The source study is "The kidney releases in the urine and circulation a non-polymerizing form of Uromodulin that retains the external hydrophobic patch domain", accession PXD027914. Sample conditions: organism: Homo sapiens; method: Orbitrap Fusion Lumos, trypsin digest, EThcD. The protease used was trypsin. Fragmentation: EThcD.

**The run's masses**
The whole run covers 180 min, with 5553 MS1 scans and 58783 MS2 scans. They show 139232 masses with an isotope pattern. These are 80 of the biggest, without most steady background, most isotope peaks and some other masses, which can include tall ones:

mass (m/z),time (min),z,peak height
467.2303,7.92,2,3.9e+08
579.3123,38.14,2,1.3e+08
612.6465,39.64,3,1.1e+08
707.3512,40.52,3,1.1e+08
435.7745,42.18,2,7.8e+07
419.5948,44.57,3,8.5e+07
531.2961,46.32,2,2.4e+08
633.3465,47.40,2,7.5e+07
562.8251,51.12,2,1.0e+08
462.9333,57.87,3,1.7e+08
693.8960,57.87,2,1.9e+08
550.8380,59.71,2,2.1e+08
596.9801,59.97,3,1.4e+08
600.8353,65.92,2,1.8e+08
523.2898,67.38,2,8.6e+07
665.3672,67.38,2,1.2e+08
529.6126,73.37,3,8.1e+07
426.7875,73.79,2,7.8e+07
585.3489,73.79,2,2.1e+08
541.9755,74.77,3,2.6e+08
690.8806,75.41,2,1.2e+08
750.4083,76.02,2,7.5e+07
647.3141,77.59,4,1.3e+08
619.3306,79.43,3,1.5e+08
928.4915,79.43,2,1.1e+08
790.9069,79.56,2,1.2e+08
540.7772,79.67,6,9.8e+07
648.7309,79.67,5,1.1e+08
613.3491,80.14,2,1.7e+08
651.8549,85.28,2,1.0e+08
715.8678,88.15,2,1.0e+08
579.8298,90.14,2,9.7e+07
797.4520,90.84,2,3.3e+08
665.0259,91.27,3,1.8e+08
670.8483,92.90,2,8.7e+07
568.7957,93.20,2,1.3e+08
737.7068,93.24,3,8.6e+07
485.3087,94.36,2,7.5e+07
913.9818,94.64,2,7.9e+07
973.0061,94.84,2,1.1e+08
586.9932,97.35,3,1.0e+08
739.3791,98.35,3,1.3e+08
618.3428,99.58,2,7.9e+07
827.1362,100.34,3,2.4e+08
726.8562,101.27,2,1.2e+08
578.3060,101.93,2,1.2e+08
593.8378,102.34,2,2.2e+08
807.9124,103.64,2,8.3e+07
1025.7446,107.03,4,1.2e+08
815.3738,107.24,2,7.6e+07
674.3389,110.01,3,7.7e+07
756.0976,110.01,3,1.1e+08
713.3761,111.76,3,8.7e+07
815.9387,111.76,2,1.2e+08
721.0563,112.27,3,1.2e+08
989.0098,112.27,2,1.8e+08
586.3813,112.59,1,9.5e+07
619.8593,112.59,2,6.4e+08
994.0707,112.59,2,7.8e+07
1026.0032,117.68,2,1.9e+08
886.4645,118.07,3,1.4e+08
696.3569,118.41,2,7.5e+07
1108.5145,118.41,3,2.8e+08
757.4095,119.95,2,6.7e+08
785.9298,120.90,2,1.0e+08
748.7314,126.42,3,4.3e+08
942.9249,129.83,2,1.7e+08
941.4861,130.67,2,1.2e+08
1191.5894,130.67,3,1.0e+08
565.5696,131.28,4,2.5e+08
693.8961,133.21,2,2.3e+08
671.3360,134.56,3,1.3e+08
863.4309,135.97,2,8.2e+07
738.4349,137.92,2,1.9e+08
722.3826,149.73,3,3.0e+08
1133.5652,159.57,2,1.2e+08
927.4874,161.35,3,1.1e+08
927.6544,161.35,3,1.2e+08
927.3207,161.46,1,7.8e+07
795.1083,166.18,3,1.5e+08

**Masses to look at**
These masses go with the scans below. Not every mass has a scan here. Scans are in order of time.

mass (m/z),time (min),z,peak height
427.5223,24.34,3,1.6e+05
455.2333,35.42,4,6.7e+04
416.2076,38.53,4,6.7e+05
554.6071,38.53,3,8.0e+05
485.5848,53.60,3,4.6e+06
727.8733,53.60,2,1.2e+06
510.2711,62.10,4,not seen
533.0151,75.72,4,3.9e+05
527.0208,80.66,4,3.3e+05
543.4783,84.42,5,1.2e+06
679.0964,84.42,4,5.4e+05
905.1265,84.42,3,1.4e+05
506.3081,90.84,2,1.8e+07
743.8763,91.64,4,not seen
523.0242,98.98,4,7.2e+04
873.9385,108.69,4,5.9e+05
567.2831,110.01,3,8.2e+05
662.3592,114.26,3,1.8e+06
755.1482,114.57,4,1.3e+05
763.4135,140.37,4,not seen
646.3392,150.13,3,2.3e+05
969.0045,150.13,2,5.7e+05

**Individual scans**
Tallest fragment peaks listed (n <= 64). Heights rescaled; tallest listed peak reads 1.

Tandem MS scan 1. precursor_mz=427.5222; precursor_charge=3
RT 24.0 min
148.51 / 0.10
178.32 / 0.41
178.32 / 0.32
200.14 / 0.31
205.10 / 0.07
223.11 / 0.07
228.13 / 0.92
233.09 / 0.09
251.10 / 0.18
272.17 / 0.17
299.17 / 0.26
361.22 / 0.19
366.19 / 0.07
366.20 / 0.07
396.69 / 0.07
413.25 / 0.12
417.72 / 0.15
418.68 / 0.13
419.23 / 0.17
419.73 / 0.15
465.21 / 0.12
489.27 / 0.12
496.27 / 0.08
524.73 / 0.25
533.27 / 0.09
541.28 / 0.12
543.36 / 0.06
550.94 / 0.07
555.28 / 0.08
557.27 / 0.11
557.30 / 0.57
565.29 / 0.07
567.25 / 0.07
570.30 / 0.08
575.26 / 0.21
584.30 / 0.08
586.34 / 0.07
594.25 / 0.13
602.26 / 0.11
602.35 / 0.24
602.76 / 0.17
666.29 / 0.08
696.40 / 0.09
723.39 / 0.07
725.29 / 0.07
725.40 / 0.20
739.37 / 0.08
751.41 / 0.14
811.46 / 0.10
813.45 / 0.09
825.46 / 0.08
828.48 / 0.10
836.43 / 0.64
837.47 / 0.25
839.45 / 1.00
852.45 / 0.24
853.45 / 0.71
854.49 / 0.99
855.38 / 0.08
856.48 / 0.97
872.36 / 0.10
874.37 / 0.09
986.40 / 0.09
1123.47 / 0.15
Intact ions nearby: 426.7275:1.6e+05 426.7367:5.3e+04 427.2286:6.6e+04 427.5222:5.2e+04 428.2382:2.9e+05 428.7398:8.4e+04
Ions assigned: 205.10 = a2, 233.09 = b2, 465.21 = c5, 524.73 = y9 2+, 555.28 = y4-H2O, 557.27 = z4, 567.25 = z10 2+, 575.26 = y10 2+, 594.25 = c6, 725.29 = c7, 872.36 = c8, 874.37 = z7, 986.40 = c9, 1123.47 = c10
Candidate sequences:
1. MTASGEMFNHR: 0.90

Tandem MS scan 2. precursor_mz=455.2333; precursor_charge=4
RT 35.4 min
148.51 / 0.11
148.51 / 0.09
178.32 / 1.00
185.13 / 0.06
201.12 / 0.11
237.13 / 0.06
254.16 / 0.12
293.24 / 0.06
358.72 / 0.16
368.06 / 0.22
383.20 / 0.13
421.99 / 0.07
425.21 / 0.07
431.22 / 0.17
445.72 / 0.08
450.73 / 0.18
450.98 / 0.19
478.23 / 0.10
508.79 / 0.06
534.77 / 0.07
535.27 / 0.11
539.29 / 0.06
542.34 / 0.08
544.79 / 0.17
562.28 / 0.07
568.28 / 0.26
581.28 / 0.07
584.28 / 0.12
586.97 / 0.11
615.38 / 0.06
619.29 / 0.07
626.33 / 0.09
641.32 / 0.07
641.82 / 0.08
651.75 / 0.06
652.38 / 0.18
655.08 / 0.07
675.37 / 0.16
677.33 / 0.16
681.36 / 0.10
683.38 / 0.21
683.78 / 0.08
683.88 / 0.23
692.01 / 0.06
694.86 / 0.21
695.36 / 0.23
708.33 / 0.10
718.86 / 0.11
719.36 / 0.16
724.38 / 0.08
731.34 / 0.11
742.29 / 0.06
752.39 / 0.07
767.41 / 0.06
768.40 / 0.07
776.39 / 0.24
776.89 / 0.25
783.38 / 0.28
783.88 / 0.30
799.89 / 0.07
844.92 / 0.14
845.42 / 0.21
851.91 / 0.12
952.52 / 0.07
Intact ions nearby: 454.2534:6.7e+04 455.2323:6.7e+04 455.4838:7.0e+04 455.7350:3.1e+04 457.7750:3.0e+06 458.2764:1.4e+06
Ions assigned: 237.13 = b2, 254.16 = c2, 383.20 = c3, 431.22 = z3, 450.73 = prec-H2O 4+, 450.98 = prec-NH3 4+, 478.23 = y7 2+, 534.77 = y8 2+, 539.29 = c5, 544.79 = c10 2+, 568.28 = z4, 584.28 = z9 2+, 626.33 = c11 2+, 652.38 = c6, 677.33 = y11 2+, 694.86 = c12 2+, 695.36 = c12 2+ isotope, 718.86 = z12 2+, 719.36 = z12 2+ isotope, 731.34 = z5, 767.41 = c7, 776.39 = c13 2+, 776.89 = c13 2+ isotope, 783.38 = z13 2+, 783.88 = z13 2+ isotope, 844.92 = c14 2+, 845.42 = c14 2+ isotope, 851.91 = z14 2+
Candidate sequences:
1. VHEVGLDIAHYHYHK: 0.99

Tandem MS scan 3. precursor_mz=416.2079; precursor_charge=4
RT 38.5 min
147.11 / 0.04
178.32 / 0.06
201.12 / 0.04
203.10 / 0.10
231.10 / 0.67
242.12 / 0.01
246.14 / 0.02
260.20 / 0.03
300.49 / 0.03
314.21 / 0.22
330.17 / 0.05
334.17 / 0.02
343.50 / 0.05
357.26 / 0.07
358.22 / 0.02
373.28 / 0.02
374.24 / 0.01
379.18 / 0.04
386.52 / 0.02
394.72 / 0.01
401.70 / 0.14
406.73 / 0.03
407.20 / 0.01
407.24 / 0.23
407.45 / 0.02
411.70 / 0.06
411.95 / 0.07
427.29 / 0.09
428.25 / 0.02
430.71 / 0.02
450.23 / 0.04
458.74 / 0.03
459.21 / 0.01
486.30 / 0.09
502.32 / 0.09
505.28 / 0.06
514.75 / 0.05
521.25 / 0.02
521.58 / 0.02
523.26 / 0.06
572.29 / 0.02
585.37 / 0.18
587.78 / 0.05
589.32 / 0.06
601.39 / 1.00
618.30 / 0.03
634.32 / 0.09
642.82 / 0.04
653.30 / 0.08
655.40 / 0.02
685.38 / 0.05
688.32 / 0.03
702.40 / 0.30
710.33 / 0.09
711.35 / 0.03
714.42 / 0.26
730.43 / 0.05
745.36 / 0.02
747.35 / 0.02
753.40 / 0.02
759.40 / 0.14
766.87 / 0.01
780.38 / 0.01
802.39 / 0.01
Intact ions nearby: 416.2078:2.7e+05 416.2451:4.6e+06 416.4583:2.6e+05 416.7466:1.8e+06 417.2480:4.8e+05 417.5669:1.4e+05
Ions assigned: 147.11 = y1, 242.12 = c2, 260.20 = y2, 300.49 = b9 3+, 343.50 = b10 3+, 358.22 = z3, 374.24 = y3, 379.18 = c3, 386.52 = b11 3+, 401.70 = b8 2+, 411.70 = prec-H2O 4+, 411.95 = prec-NH3 4+, 430.71 = y7 2+, 450.23 = b9 2+, 458.74 = c9 2+, 505.28 = y4, 514.75 = b10 2+, 523.26 = c10 2+, 587.78 = c11 2+, 618.30 = z5, 634.32 = y5, 642.82 = z12 2+, 653.30 = c12 2+, 710.33 = c13 2+, 711.35 = z13 2+, 745.36 = y6-H2O, 747.35 = z6, 766.87 = c14 2+, 802.39 = b8
Candidate sequences:
1. SHHNVGGLPEEMNLK: 0.99

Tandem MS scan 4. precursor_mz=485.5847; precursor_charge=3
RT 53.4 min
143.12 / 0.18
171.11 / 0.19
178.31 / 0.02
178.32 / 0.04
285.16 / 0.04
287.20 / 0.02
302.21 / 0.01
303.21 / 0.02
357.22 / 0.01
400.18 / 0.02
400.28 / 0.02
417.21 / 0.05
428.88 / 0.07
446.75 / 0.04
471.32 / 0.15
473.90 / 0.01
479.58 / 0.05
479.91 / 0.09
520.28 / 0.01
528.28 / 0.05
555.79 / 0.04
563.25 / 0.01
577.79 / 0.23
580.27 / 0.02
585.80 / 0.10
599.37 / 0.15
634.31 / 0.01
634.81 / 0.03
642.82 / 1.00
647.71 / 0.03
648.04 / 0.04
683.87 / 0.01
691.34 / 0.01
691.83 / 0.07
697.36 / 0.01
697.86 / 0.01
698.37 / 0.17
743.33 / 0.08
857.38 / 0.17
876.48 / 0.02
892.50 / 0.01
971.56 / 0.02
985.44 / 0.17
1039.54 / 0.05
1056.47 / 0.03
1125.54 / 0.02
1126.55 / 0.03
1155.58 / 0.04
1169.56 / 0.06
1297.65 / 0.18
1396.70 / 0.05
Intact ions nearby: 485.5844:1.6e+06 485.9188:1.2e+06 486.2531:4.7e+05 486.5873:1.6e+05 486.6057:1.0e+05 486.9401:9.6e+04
Ions assigned: 143.12 = a2, 171.11 = b2, 285.16 = b3, 287.20 = z2, 303.21 = y2, 400.18 = b4, 400.28 = z3, 417.21 = c4, 428.88 = y10 3+, 446.75 = y7 2+, 471.32 = z4, 479.58 = prec-H2O 3+, 479.91 = prec-NH3 3+, 520.28 = z8 2+, 528.28 = y8 2+, 563.25 = b5, 577.79 = z9 2+, 580.27 = c5, 585.80 = y9 2+, 599.37 = z5, 634.31 = y10-NH3 2+, 634.81 = z10 2+, 642.82 = y10 2+, 743.33 = c6, 857.38 = c7, 876.48 = z7, 892.50 = y7, 985.44 = c8, 1039.54 = z8, 1056.47 = c9, 1155.58 = z9+H, 1169.56 = c10, 1297.65 = c11
Candidate sequences:
1. GINDYYNQALKR: 0.99

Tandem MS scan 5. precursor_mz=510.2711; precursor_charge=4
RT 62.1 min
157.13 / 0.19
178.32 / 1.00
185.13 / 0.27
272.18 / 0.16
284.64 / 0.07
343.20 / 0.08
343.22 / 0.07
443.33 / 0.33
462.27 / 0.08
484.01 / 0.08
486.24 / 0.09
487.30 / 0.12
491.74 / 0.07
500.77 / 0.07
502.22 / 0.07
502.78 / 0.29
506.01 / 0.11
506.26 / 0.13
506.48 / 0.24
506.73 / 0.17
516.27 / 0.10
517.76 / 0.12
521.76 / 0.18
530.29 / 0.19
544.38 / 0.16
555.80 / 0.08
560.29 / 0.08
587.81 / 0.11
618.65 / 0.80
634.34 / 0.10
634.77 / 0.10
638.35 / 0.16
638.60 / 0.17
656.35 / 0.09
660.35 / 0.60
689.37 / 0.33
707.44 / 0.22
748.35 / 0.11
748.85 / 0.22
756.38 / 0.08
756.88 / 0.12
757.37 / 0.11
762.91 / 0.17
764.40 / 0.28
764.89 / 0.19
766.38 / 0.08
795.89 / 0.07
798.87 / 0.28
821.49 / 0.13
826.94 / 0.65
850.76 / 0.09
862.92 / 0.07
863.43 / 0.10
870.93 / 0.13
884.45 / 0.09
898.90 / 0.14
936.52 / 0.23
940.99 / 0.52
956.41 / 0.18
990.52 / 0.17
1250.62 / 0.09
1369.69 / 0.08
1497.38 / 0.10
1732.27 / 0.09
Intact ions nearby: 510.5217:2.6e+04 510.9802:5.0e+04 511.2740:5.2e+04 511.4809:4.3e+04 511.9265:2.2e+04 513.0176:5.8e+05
Ions assigned: 157.13 = a2, 185.13 = b2, 272.18 = z2, 443.33 = c4, 502.78 = y8 2+, 506.01 = prec-NH3 4+, 506.26 = prec-NH3 4+ isotope, 517.76 = b9 2+, 544.38 = c5, 560.29 = y9 2+, 618.65 = y15 3+, 656.35 = y16 3+, 689.37 = c12 2+, 707.44 = c6, 748.35 = z12 2+, 762.91 = c13 2+, 798.87 = z13 2+, 821.49 = c7, 826.94 = c14 2+, 862.92 = z14 2+, 863.43 = z14 2+ isotope, 870.93 = y14 2+, 884.45 = c15 2+, 936.52 = c8, 940.99 = c16 2+
Candidate sequences:
1. AIIKTYNDDPTKFQDLR: 0.99

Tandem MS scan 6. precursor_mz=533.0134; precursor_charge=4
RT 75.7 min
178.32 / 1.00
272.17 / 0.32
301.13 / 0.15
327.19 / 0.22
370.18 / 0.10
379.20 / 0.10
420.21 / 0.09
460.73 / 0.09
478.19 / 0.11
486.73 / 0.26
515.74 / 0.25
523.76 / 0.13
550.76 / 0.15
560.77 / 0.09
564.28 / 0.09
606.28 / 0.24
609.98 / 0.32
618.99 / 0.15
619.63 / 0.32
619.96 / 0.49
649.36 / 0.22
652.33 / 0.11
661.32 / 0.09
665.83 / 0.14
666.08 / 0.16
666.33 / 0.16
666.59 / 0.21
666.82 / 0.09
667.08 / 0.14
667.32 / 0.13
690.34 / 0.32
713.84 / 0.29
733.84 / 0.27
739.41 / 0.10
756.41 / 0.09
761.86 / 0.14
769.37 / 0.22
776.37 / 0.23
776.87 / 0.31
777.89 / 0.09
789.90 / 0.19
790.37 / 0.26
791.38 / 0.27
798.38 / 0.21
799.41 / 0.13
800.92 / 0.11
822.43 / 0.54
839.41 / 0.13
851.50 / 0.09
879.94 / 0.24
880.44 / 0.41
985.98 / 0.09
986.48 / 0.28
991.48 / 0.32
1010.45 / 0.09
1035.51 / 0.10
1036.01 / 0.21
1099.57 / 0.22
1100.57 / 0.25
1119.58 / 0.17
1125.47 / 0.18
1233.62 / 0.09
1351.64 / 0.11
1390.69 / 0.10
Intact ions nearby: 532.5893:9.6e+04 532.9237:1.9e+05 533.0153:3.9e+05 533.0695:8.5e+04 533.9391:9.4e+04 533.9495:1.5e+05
Ions assigned: no ion series assigned
Candidate sequences: no confident match

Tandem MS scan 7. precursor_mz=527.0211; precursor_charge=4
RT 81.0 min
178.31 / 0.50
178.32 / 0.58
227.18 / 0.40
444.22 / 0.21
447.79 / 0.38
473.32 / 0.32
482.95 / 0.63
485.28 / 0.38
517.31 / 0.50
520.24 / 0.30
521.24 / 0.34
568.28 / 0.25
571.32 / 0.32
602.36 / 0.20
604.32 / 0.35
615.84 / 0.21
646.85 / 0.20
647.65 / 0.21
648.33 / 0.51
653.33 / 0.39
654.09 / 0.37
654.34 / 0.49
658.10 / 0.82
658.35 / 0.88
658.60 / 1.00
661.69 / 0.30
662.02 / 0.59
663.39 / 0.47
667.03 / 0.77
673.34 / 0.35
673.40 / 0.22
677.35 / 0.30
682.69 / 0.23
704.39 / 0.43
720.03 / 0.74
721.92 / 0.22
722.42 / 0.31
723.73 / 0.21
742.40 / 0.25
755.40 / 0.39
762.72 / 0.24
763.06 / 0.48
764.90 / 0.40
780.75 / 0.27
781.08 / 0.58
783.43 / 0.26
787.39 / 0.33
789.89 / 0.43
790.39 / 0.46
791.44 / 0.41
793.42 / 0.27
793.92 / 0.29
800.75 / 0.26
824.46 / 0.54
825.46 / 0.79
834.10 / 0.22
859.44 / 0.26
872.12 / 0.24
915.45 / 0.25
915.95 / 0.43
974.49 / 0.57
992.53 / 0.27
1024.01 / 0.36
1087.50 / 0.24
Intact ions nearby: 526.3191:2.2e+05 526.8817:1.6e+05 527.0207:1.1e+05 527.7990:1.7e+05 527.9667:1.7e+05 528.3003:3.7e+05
Ions assigned: 444.22 = b12 3+, 521.24 = c5, 673.34 = z17 3+, 787.39 = c14 2+, 793.42 = z13 2+, 793.92 = z13 2+ isotope, 974.49 = c17 2+
Candidate sequences:
1. AAVM(ox)DALTTHFRPEFINR: 0.90

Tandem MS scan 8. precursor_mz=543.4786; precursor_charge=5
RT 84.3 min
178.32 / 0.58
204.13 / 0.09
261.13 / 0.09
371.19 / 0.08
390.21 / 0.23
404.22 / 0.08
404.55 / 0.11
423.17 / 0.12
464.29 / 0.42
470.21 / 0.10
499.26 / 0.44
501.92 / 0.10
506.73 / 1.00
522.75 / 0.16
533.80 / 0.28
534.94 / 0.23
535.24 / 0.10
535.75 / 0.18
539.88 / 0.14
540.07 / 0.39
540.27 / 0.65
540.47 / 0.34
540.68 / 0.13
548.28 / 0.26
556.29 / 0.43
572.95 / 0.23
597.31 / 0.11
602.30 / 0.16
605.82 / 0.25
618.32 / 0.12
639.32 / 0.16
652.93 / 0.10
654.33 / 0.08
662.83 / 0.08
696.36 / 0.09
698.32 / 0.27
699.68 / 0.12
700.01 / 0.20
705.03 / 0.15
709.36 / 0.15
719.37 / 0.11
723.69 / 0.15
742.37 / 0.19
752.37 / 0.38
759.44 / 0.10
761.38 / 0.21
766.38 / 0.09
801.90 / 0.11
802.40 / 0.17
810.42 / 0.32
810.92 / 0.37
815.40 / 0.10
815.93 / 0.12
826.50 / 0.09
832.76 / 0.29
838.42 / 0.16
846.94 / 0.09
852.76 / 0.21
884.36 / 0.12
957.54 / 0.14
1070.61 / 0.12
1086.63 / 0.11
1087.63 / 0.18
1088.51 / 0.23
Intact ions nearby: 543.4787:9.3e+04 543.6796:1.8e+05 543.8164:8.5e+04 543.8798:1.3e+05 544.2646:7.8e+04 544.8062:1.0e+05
Ions assigned: 371.19 = y10 3+, 404.22 = y11 3+, 404.55 = y11 3+ isotope, 499.26 = y9 2+, 501.92 = b15 3+, 534.94 = b16 3+, 539.88 = prec-H2O 5+, 540.07 = prec-NH3 5+, 540.27 = prec-NH3 5+ isotope, 540.47 = prec-NH3 5+ 2nd isotope, 540.68 = prec-NH3 5+ 3rd isotope, 548.28 = z10 2+, 556.29 = y10 2+, 572.95 = b17 3+, 597.31 = c12 2+, 602.30 = c6, 605.82 = y11 2+, 639.32 = b13 2+, 696.36 = c14 2+, 699.68 = c20 3+, 700.01 = c20 3+ isotope, 705.03 = z20 3+, 742.37 = c22 3+, 752.37 = b15 2+, 761.38 = z14 2+, 801.90 = b16 2+, 802.40 = b16 2+ isotope, 810.42 = c16 2+, 810.92 = c16 2+ isotope, 832.76 = z23 3+, 852.76 = c25 3+
Candidate sequences:
1. GSGHVFNLGHGITPEVNPEHAGAFLR: 0.90

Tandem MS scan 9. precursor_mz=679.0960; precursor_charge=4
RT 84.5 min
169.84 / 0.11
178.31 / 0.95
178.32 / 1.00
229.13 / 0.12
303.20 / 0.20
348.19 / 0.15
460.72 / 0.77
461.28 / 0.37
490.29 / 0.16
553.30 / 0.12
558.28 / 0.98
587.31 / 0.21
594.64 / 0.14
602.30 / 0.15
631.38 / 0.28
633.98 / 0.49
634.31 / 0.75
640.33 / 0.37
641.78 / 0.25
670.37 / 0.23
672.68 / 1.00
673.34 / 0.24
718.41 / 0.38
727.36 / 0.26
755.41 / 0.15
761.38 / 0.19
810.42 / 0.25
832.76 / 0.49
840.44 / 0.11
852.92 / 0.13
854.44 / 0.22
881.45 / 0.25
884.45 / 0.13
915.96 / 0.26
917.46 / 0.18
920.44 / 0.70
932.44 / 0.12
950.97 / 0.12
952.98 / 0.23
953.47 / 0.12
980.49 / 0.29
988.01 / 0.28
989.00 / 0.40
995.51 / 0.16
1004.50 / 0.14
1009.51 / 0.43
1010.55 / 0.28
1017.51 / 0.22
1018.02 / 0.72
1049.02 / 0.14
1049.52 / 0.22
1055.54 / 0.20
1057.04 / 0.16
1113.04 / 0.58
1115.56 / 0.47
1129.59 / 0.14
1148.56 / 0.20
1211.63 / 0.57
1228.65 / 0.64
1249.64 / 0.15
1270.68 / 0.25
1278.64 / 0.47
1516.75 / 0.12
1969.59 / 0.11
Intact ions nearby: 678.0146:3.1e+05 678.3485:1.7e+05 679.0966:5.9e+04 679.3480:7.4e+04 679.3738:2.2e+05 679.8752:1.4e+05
The same neutral mass as scan 8, at another charge and at about the same time. Recurring here: that scan's c6, c16 2+, z14 2+ and z23 3+.
Ions assigned: 490.29 = z4, 602.30 = c6, 755.41 = z7, 761.38 = z14 2+, 810.42 = c16 2+, 832.76 = z23 3+, 854.44 = y16 2+, 884.45 = z8, 915.96 = c18 2+, 980.49 = c19 2+, 1049.02 = c20 2+, 1049.52 = c20 2+ isotope, 1057.04 = z20 2+, 1113.04 = c22 2+, 1129.59 = y21-H2O 2+, 1148.56 = c23 2+, 1278.64 = c25 2+
Candidate sequences:
1. GSGHVFNLGHGITPEVNPEHAGAFLR: 0.90
Another precursor seems to contribute: ALYIGISSYSGVK, charge 2, m/z 679.37; its peaks: 303.20 = y3, 348.19 = b3, 461.28 = b4, 553.30 = y5, 631.38 = b6, 640.33 = y6, 718.41 = b7, 727.36 = y7, 840.44 = y8, 1010.55 = y10, 1055.54 = b10, 1211.63 = b12

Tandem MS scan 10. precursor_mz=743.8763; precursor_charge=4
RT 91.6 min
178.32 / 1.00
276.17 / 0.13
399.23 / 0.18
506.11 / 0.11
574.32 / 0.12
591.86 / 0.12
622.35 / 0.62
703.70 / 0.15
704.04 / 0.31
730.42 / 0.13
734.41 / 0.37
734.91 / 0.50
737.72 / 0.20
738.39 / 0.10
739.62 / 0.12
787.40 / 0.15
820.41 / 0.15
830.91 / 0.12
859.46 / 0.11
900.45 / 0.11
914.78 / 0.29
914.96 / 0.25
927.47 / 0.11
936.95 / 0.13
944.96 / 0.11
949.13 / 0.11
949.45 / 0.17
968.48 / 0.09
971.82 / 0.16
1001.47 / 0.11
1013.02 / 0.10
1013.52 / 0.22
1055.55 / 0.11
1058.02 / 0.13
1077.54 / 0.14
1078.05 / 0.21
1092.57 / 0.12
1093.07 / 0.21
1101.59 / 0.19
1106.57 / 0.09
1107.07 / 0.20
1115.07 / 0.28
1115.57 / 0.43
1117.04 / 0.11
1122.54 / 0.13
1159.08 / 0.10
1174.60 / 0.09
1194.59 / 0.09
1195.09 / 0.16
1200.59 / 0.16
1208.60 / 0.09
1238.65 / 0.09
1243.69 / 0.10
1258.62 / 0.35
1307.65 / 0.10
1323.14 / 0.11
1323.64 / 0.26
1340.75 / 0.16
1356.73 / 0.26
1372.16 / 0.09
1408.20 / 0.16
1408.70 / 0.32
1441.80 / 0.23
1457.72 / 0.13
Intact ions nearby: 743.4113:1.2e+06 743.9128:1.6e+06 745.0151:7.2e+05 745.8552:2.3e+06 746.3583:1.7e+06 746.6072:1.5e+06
Ions assigned: 399.23 = int. REL, 574.32 = c5, 730.42 = c6, 739.62 = prec-NH3 4+, 787.40 = z13 2+, 820.41 = z7, 830.91 = z14 2+, 859.46 = c7, 900.45 = c15 2+, 914.78 = z23 3+, 936.95 = z16 2+, 944.96 = y16 2+, 949.45 = z8, 1001.47 = z17 2+, 1013.02 = c17 2+, 1013.52 = c17 2+ isotope, 1058.02 = z18 2+, 1077.54 = c18 2+, 1078.05 = c18 2+ isotope, 1101.59 = c9, 1122.54 = z19 2+, 1159.08 = c19 2+, 1174.60 = z10, 1194.59 = c20 2+, 1195.09 = c20 2+ isotope, 1200.59 = z20 2+, 1208.60 = y20 2+, 1258.62 = c21 2+, 1323.14 = c22 2+, 1323.64 = c22 2+ isotope, 1408.20 = c24 2+, 1408.70 = c24 2+ isotope
Candidate sequences:
1. LTEVNRELEDPSVWNKPEYAQELGR: 0.99

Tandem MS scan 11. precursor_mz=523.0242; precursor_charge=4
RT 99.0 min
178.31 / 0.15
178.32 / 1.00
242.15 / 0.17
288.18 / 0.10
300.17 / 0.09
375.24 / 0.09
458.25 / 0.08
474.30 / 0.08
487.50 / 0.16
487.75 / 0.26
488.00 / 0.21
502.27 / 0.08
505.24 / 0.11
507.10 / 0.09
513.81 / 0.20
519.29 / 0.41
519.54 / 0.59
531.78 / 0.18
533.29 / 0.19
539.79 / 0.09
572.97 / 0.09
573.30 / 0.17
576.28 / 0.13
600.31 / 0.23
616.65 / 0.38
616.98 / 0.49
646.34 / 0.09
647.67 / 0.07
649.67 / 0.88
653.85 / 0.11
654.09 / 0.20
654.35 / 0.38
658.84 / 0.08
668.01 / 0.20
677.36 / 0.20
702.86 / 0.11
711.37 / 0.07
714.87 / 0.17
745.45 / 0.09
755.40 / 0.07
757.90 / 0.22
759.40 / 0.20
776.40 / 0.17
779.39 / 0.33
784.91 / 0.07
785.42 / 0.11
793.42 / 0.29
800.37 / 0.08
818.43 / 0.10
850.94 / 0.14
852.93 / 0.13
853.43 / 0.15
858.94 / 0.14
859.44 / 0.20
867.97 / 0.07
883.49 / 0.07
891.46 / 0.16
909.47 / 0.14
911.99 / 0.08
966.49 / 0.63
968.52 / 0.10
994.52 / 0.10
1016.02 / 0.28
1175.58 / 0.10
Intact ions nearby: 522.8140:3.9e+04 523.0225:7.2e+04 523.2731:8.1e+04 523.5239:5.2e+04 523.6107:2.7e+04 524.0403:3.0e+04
Relative to scan 7, this peptide measures about 15.99 Da lighter. Recurring here: that scan's z13 2+. Shifted by that mass, divided by the ion's charge: that scan's c5 to 505.24, c14 2+ to 779.39, c17 2+ to 966.49, z17 3+ to 668.01.
Ions assigned: 242.15 = b3, 458.25 = z7 2+, 487.50 = y16 4+, 487.75 = y16 4+ isotope, 488.00 = y16 4+ 2nd isotope, 505.24 = c5, 531.78 = z8 2+, 533.29 = z4, 539.79 = y8 2+, 572.97 = y14 3+, 573.30 = y14 3+ isotope, 576.28 = c6, 600.31 = z9 2+, 616.65 = y15 3+, 616.98 = y15 3+ isotope, 649.67 = y16 3+, 658.84 = y10 2+, 668.01 = z17 3+, 714.87 = c13 2+, 757.90 = z12 2+, 779.39 = c14 2+, 793.42 = z13 2+, 850.94 = z14 2+, 852.93 = c15 2+, 853.43 = c15 2+ isotope, 858.94 = y14 2+, 859.44 = y14 2+ isotope, 891.46 = c9, 909.47 = c16 2+, 966.49 = c17 2+, 1175.58 = c11
Candidate sequences:
1. AAVMDALTTHFRPEFINR: 0.99

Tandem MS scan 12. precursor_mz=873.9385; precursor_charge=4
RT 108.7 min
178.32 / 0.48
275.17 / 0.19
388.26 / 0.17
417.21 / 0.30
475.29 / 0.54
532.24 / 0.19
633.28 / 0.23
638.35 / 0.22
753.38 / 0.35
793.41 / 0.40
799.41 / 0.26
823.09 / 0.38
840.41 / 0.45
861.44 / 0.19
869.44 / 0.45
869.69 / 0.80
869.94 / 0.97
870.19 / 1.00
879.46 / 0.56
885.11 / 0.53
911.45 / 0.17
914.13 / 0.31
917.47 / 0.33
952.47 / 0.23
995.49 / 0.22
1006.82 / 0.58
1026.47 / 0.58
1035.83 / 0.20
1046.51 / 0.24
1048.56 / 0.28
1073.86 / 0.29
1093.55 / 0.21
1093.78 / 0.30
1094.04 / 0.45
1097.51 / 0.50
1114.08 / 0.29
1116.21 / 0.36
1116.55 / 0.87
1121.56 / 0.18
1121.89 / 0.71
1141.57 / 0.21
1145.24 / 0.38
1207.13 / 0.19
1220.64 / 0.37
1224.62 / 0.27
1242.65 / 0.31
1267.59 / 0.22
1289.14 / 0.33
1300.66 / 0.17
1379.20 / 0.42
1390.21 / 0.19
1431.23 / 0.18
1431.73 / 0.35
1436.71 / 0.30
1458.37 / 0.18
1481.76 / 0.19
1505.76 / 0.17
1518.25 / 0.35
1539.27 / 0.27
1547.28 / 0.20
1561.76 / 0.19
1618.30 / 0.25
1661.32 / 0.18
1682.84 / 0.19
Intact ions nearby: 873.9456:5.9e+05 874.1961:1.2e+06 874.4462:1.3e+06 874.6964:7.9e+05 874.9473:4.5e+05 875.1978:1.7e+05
Ions assigned: 275.17 = y2, 388.26 = y3, 417.21 = c4, 475.29 = y4, 532.24 = c5, 633.28 = c6, 638.35 = y5, 753.38 = y6, 799.41 = b22 3+, 823.09 = b23 3+, 840.41 = y7, 861.44 = b24 3+, 869.44 = prec-H2O 4+, 869.69 = prec-NH3 4+, 869.94 = prec-NH3 4+ isotope, 870.19 = prec-NH3 4+ 2nd isotope, 879.46 = c16 2+, 885.11 = b25 3+, 911.45 = y8, 914.13 = b26 3+, 917.47 = c9, 952.47 = b27 3+, 995.49 = z18 2+, 1006.82 = b28 3+, 1026.47 = y9, 1035.83 = b29 3+, 1046.51 = c10, 1048.56 = c19 2+, 1093.55 = z20 2+, 1097.51 = y10, 1116.21 = b31 3+, 1116.55 = b31 3+ isotope, 1121.56 = z31 3+, 1121.89 = c31 3+, 1207.13 = c22 2+, 1224.62 = z22 2+, 1242.65 = c23 2+, 1289.14 = z23 2+, 1379.20 = c26 2+, 1431.23 = z26 2+, 1431.73 = z26 2+ isotope, 1436.71 = c27 2+, 1481.76 = z27 2+, 1518.25 = c28 2+, 1539.27 = z28 2+, 1547.28 = y28 2+, 1561.76 = c29 2+, 1618.30 = c30 2+
Candidate sequences:
1. NVADDTVKGEYVVPRPQPIM(ox)AVADASDYSLQK: 0.99

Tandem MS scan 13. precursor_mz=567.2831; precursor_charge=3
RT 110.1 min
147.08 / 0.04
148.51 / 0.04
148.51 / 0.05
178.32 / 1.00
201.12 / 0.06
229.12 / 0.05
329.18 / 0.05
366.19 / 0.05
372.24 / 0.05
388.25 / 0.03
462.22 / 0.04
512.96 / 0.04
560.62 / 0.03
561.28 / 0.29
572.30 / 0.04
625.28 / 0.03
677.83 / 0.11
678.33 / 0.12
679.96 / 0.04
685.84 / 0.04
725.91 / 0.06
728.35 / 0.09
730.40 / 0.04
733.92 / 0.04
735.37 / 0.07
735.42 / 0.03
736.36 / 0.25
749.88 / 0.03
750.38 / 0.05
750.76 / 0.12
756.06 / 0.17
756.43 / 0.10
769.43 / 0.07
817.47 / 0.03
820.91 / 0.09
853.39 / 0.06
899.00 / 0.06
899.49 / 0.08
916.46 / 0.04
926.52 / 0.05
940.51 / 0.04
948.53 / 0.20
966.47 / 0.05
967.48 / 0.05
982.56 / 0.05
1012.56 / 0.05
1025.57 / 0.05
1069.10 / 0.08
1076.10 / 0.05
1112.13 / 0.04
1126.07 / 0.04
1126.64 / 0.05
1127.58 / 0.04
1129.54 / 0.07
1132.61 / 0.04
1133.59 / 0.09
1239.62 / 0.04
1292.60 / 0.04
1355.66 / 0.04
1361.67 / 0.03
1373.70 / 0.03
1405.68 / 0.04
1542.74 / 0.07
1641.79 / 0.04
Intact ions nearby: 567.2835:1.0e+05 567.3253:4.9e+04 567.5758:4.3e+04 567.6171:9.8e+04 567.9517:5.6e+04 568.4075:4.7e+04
Ions assigned: 201.12 = a2, 229.12 = b2, 462.22 = c4, 561.28 = prec-H2O 3+, 572.30 = z4, 625.28 = c5, 677.83 = z10 2+, 678.33 = z10 2+ isotope, 685.84 = y10 2+, 728.35 = z11 2+, 735.37 = z5, 736.36 = y11 2+, 853.39 = c7, 966.47 = c8, 967.48 = c8 isotope, 1129.54 = c9, 1239.62 = z9, 1292.60 = c10, 1355.66 = z10+H, 1405.68 = c11, 1542.74 = c12
Candidate sequences:
1. LDTDYLDIYYLHR: 0.99

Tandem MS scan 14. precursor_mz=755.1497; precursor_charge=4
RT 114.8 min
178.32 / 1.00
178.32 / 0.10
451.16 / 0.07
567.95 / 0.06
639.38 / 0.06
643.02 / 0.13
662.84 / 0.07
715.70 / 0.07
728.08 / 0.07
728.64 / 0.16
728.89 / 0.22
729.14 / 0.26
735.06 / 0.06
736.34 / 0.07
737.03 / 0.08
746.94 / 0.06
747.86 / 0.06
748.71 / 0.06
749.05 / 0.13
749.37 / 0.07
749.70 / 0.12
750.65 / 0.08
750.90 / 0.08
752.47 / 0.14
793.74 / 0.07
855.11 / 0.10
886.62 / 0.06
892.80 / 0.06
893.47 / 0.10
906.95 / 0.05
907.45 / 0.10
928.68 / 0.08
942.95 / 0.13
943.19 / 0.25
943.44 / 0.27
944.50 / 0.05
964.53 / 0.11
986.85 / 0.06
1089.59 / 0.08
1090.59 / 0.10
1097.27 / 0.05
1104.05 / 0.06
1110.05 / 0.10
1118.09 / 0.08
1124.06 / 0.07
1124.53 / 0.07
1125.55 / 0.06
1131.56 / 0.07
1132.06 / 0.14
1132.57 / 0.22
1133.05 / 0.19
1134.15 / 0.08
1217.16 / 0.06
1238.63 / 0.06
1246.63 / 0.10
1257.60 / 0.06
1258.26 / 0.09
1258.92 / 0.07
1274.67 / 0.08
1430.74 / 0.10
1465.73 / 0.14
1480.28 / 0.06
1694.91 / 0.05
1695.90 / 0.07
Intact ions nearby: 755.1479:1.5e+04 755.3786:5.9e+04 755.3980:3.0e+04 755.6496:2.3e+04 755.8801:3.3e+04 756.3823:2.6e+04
Ions assigned: 639.38 = b7, 662.84 = z14 2+, 737.03 = y22 3+, 750.65 = prec-H2O 4+, 750.90 = prec-NH3 4+, 752.47 = b8, 793.74 = y24 3+, 855.11 = y26 3+, 892.80 = y27 3+, 1125.55 = z23 2+, 1217.16 = c25 2+, 1238.63 = z25 2+, 1246.63 = y25 2+, 1274.67 = c26 2+, 1430.74 = c30 2+, 1694.91 = c17, 1695.90 = c17 isotope
Candidate sequences:
1. GANVLALLGDSVTTDHISPAGNIKADSPAGR: 0.80

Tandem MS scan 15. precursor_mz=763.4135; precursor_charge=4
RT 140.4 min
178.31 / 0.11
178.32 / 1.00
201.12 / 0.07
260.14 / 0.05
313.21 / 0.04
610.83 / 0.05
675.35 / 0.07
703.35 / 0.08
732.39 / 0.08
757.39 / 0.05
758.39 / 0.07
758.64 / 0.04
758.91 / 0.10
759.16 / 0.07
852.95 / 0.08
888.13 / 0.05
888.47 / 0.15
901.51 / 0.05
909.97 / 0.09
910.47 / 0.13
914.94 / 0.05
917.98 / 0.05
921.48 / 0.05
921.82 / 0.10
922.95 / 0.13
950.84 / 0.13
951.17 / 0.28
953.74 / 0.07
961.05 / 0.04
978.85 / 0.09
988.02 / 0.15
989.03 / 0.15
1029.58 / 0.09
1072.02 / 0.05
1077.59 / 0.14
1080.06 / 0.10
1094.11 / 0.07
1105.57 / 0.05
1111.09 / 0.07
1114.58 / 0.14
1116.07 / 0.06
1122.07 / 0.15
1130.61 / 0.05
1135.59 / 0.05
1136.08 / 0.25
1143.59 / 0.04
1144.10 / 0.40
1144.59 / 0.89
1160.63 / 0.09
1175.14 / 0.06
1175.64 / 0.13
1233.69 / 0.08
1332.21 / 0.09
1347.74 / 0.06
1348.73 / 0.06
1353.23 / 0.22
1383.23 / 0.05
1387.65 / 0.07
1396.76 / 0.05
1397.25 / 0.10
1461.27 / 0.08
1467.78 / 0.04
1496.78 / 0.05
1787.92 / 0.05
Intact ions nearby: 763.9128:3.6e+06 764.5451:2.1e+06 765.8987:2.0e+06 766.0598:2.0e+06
Ions assigned: 201.12 = b2, 260.14 = z2, 610.83 = z10 2+, 675.35 = z11 2+, 703.35 = z6, 732.39 = c8, 758.91 = prec-H2O 4+, 759.16 = prec-NH3 4+, 852.95 = z14 2+, 888.13 = z23 3+, 909.97 = z15 2+, 910.47 = z15 2+ isotope, 917.98 = y15 2+, 921.82 = z24 3+, 950.84 = y25 3+, 951.17 = y25 3+ isotope, 988.02 = z16 2+, 1029.58 = c19 2+, 1077.59 = c11, 1105.57 = y9-H2O, 1111.09 = z18 2+, 1160.63 = z19 2+, 1175.14 = c21 2+, 1175.64 = c21 2+ isotope, 1233.69 = c12, 1347.74 = c13, 1353.23 = c24 2+, 1396.76 = c25 2+, 1397.25 = c25 2+ isotope, 1461.27 = c26 2+
Candidate sequences:
1. TVATTPGSVVFRNELLELIQYKPMSEK: 0.99

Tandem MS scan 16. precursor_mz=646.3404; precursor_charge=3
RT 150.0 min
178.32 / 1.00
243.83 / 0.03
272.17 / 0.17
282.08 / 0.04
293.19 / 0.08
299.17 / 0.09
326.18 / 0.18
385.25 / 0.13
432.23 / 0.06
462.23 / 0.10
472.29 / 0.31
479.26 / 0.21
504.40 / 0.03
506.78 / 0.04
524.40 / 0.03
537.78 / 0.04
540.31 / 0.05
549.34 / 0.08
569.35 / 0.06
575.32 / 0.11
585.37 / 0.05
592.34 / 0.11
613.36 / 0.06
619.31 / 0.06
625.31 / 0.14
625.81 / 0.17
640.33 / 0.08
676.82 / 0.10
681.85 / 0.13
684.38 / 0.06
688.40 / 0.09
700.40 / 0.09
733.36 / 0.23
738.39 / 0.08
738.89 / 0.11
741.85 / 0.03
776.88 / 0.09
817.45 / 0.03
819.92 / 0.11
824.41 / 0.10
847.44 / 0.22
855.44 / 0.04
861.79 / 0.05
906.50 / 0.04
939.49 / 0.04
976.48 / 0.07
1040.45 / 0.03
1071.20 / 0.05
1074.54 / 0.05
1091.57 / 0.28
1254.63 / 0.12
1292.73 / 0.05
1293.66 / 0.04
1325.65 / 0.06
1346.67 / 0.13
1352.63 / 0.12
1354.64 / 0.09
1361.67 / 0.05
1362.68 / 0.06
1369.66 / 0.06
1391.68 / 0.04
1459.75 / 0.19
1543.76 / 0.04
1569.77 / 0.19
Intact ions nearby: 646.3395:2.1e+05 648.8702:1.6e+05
Ions assigned: 272.17 = y2, 293.19 = y5 2+, 299.17 = b4, 385.25 = y3, 432.23 = y7 2+, 462.23 = b5, 472.29 = y4, 479.26 = c5, 569.35 = z5, 575.32 = b6, 585.37 = y5, 592.34 = c6, 625.31 = y10 2+, 625.81 = y10 2+ isotope, 640.33 = prec-H2O 3+, 681.85 = y11 2+, 684.38 = z6, 688.40 = b7, 700.40 = y6, 738.39 = y12 2+, 738.89 = y12 2+ isotope, 817.45 = b8, 819.92 = y13 2+, 847.44 = z7, 855.44 = y14 2+, 976.48 = z8, 1074.54 = b10, 1091.57 = c10, 1254.63 = c11, 1346.67 = z11, 1352.63 = b12, 1362.68 = y11, 1369.66 = c12, 1459.75 = z12, 1569.77 = c14
Candidate sequences:
1. GGIAYLLEQEYDISLPR: 0.99

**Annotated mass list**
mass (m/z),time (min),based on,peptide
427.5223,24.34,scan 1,MTASGEMFNHR
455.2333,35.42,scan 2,VHEVGLDIAHYHYHK
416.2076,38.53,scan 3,SHHNVGGLPEEMNLK
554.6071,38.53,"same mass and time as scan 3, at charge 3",SHHNVGGLPEEMNLK
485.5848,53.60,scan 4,GINDYYNQALKR
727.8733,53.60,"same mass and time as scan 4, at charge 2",GINDYYNQALKR
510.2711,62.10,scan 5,AIIKTYNDDPTKFQDLR
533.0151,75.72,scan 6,unlabelled
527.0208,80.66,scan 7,AAVM(ox)DALTTHFRPEFINR
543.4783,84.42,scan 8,GSGHVFNLGHGITPEVNPEHAGAFLR
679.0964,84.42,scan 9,GSGHVFNLGHGITPEVNPEHAGAFLR
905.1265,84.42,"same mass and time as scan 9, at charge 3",GSGHVFNLGHGITPEVNPEHAGAFLR
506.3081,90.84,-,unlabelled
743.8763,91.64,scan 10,LTEVNRELEDPSVWNKPEYAQELGR
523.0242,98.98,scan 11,AAVMDALTTHFRPEFINR
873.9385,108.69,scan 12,NVADDTVKGEYVVPRPQPIM(ox)AVADASDYSLQK
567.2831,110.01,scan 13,LDTDYLDIYYLHR
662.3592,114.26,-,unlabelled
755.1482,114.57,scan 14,GANVLALLGDSVTTDHISPAGNIKADSPAGR (uncertain)
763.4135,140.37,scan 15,TVATTPGSVVFRNELLELIQYKPMSEK
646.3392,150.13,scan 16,GGIAYLLEQEYDISLPR
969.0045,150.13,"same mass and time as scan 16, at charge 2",GGIAYLLEQEYDISLPR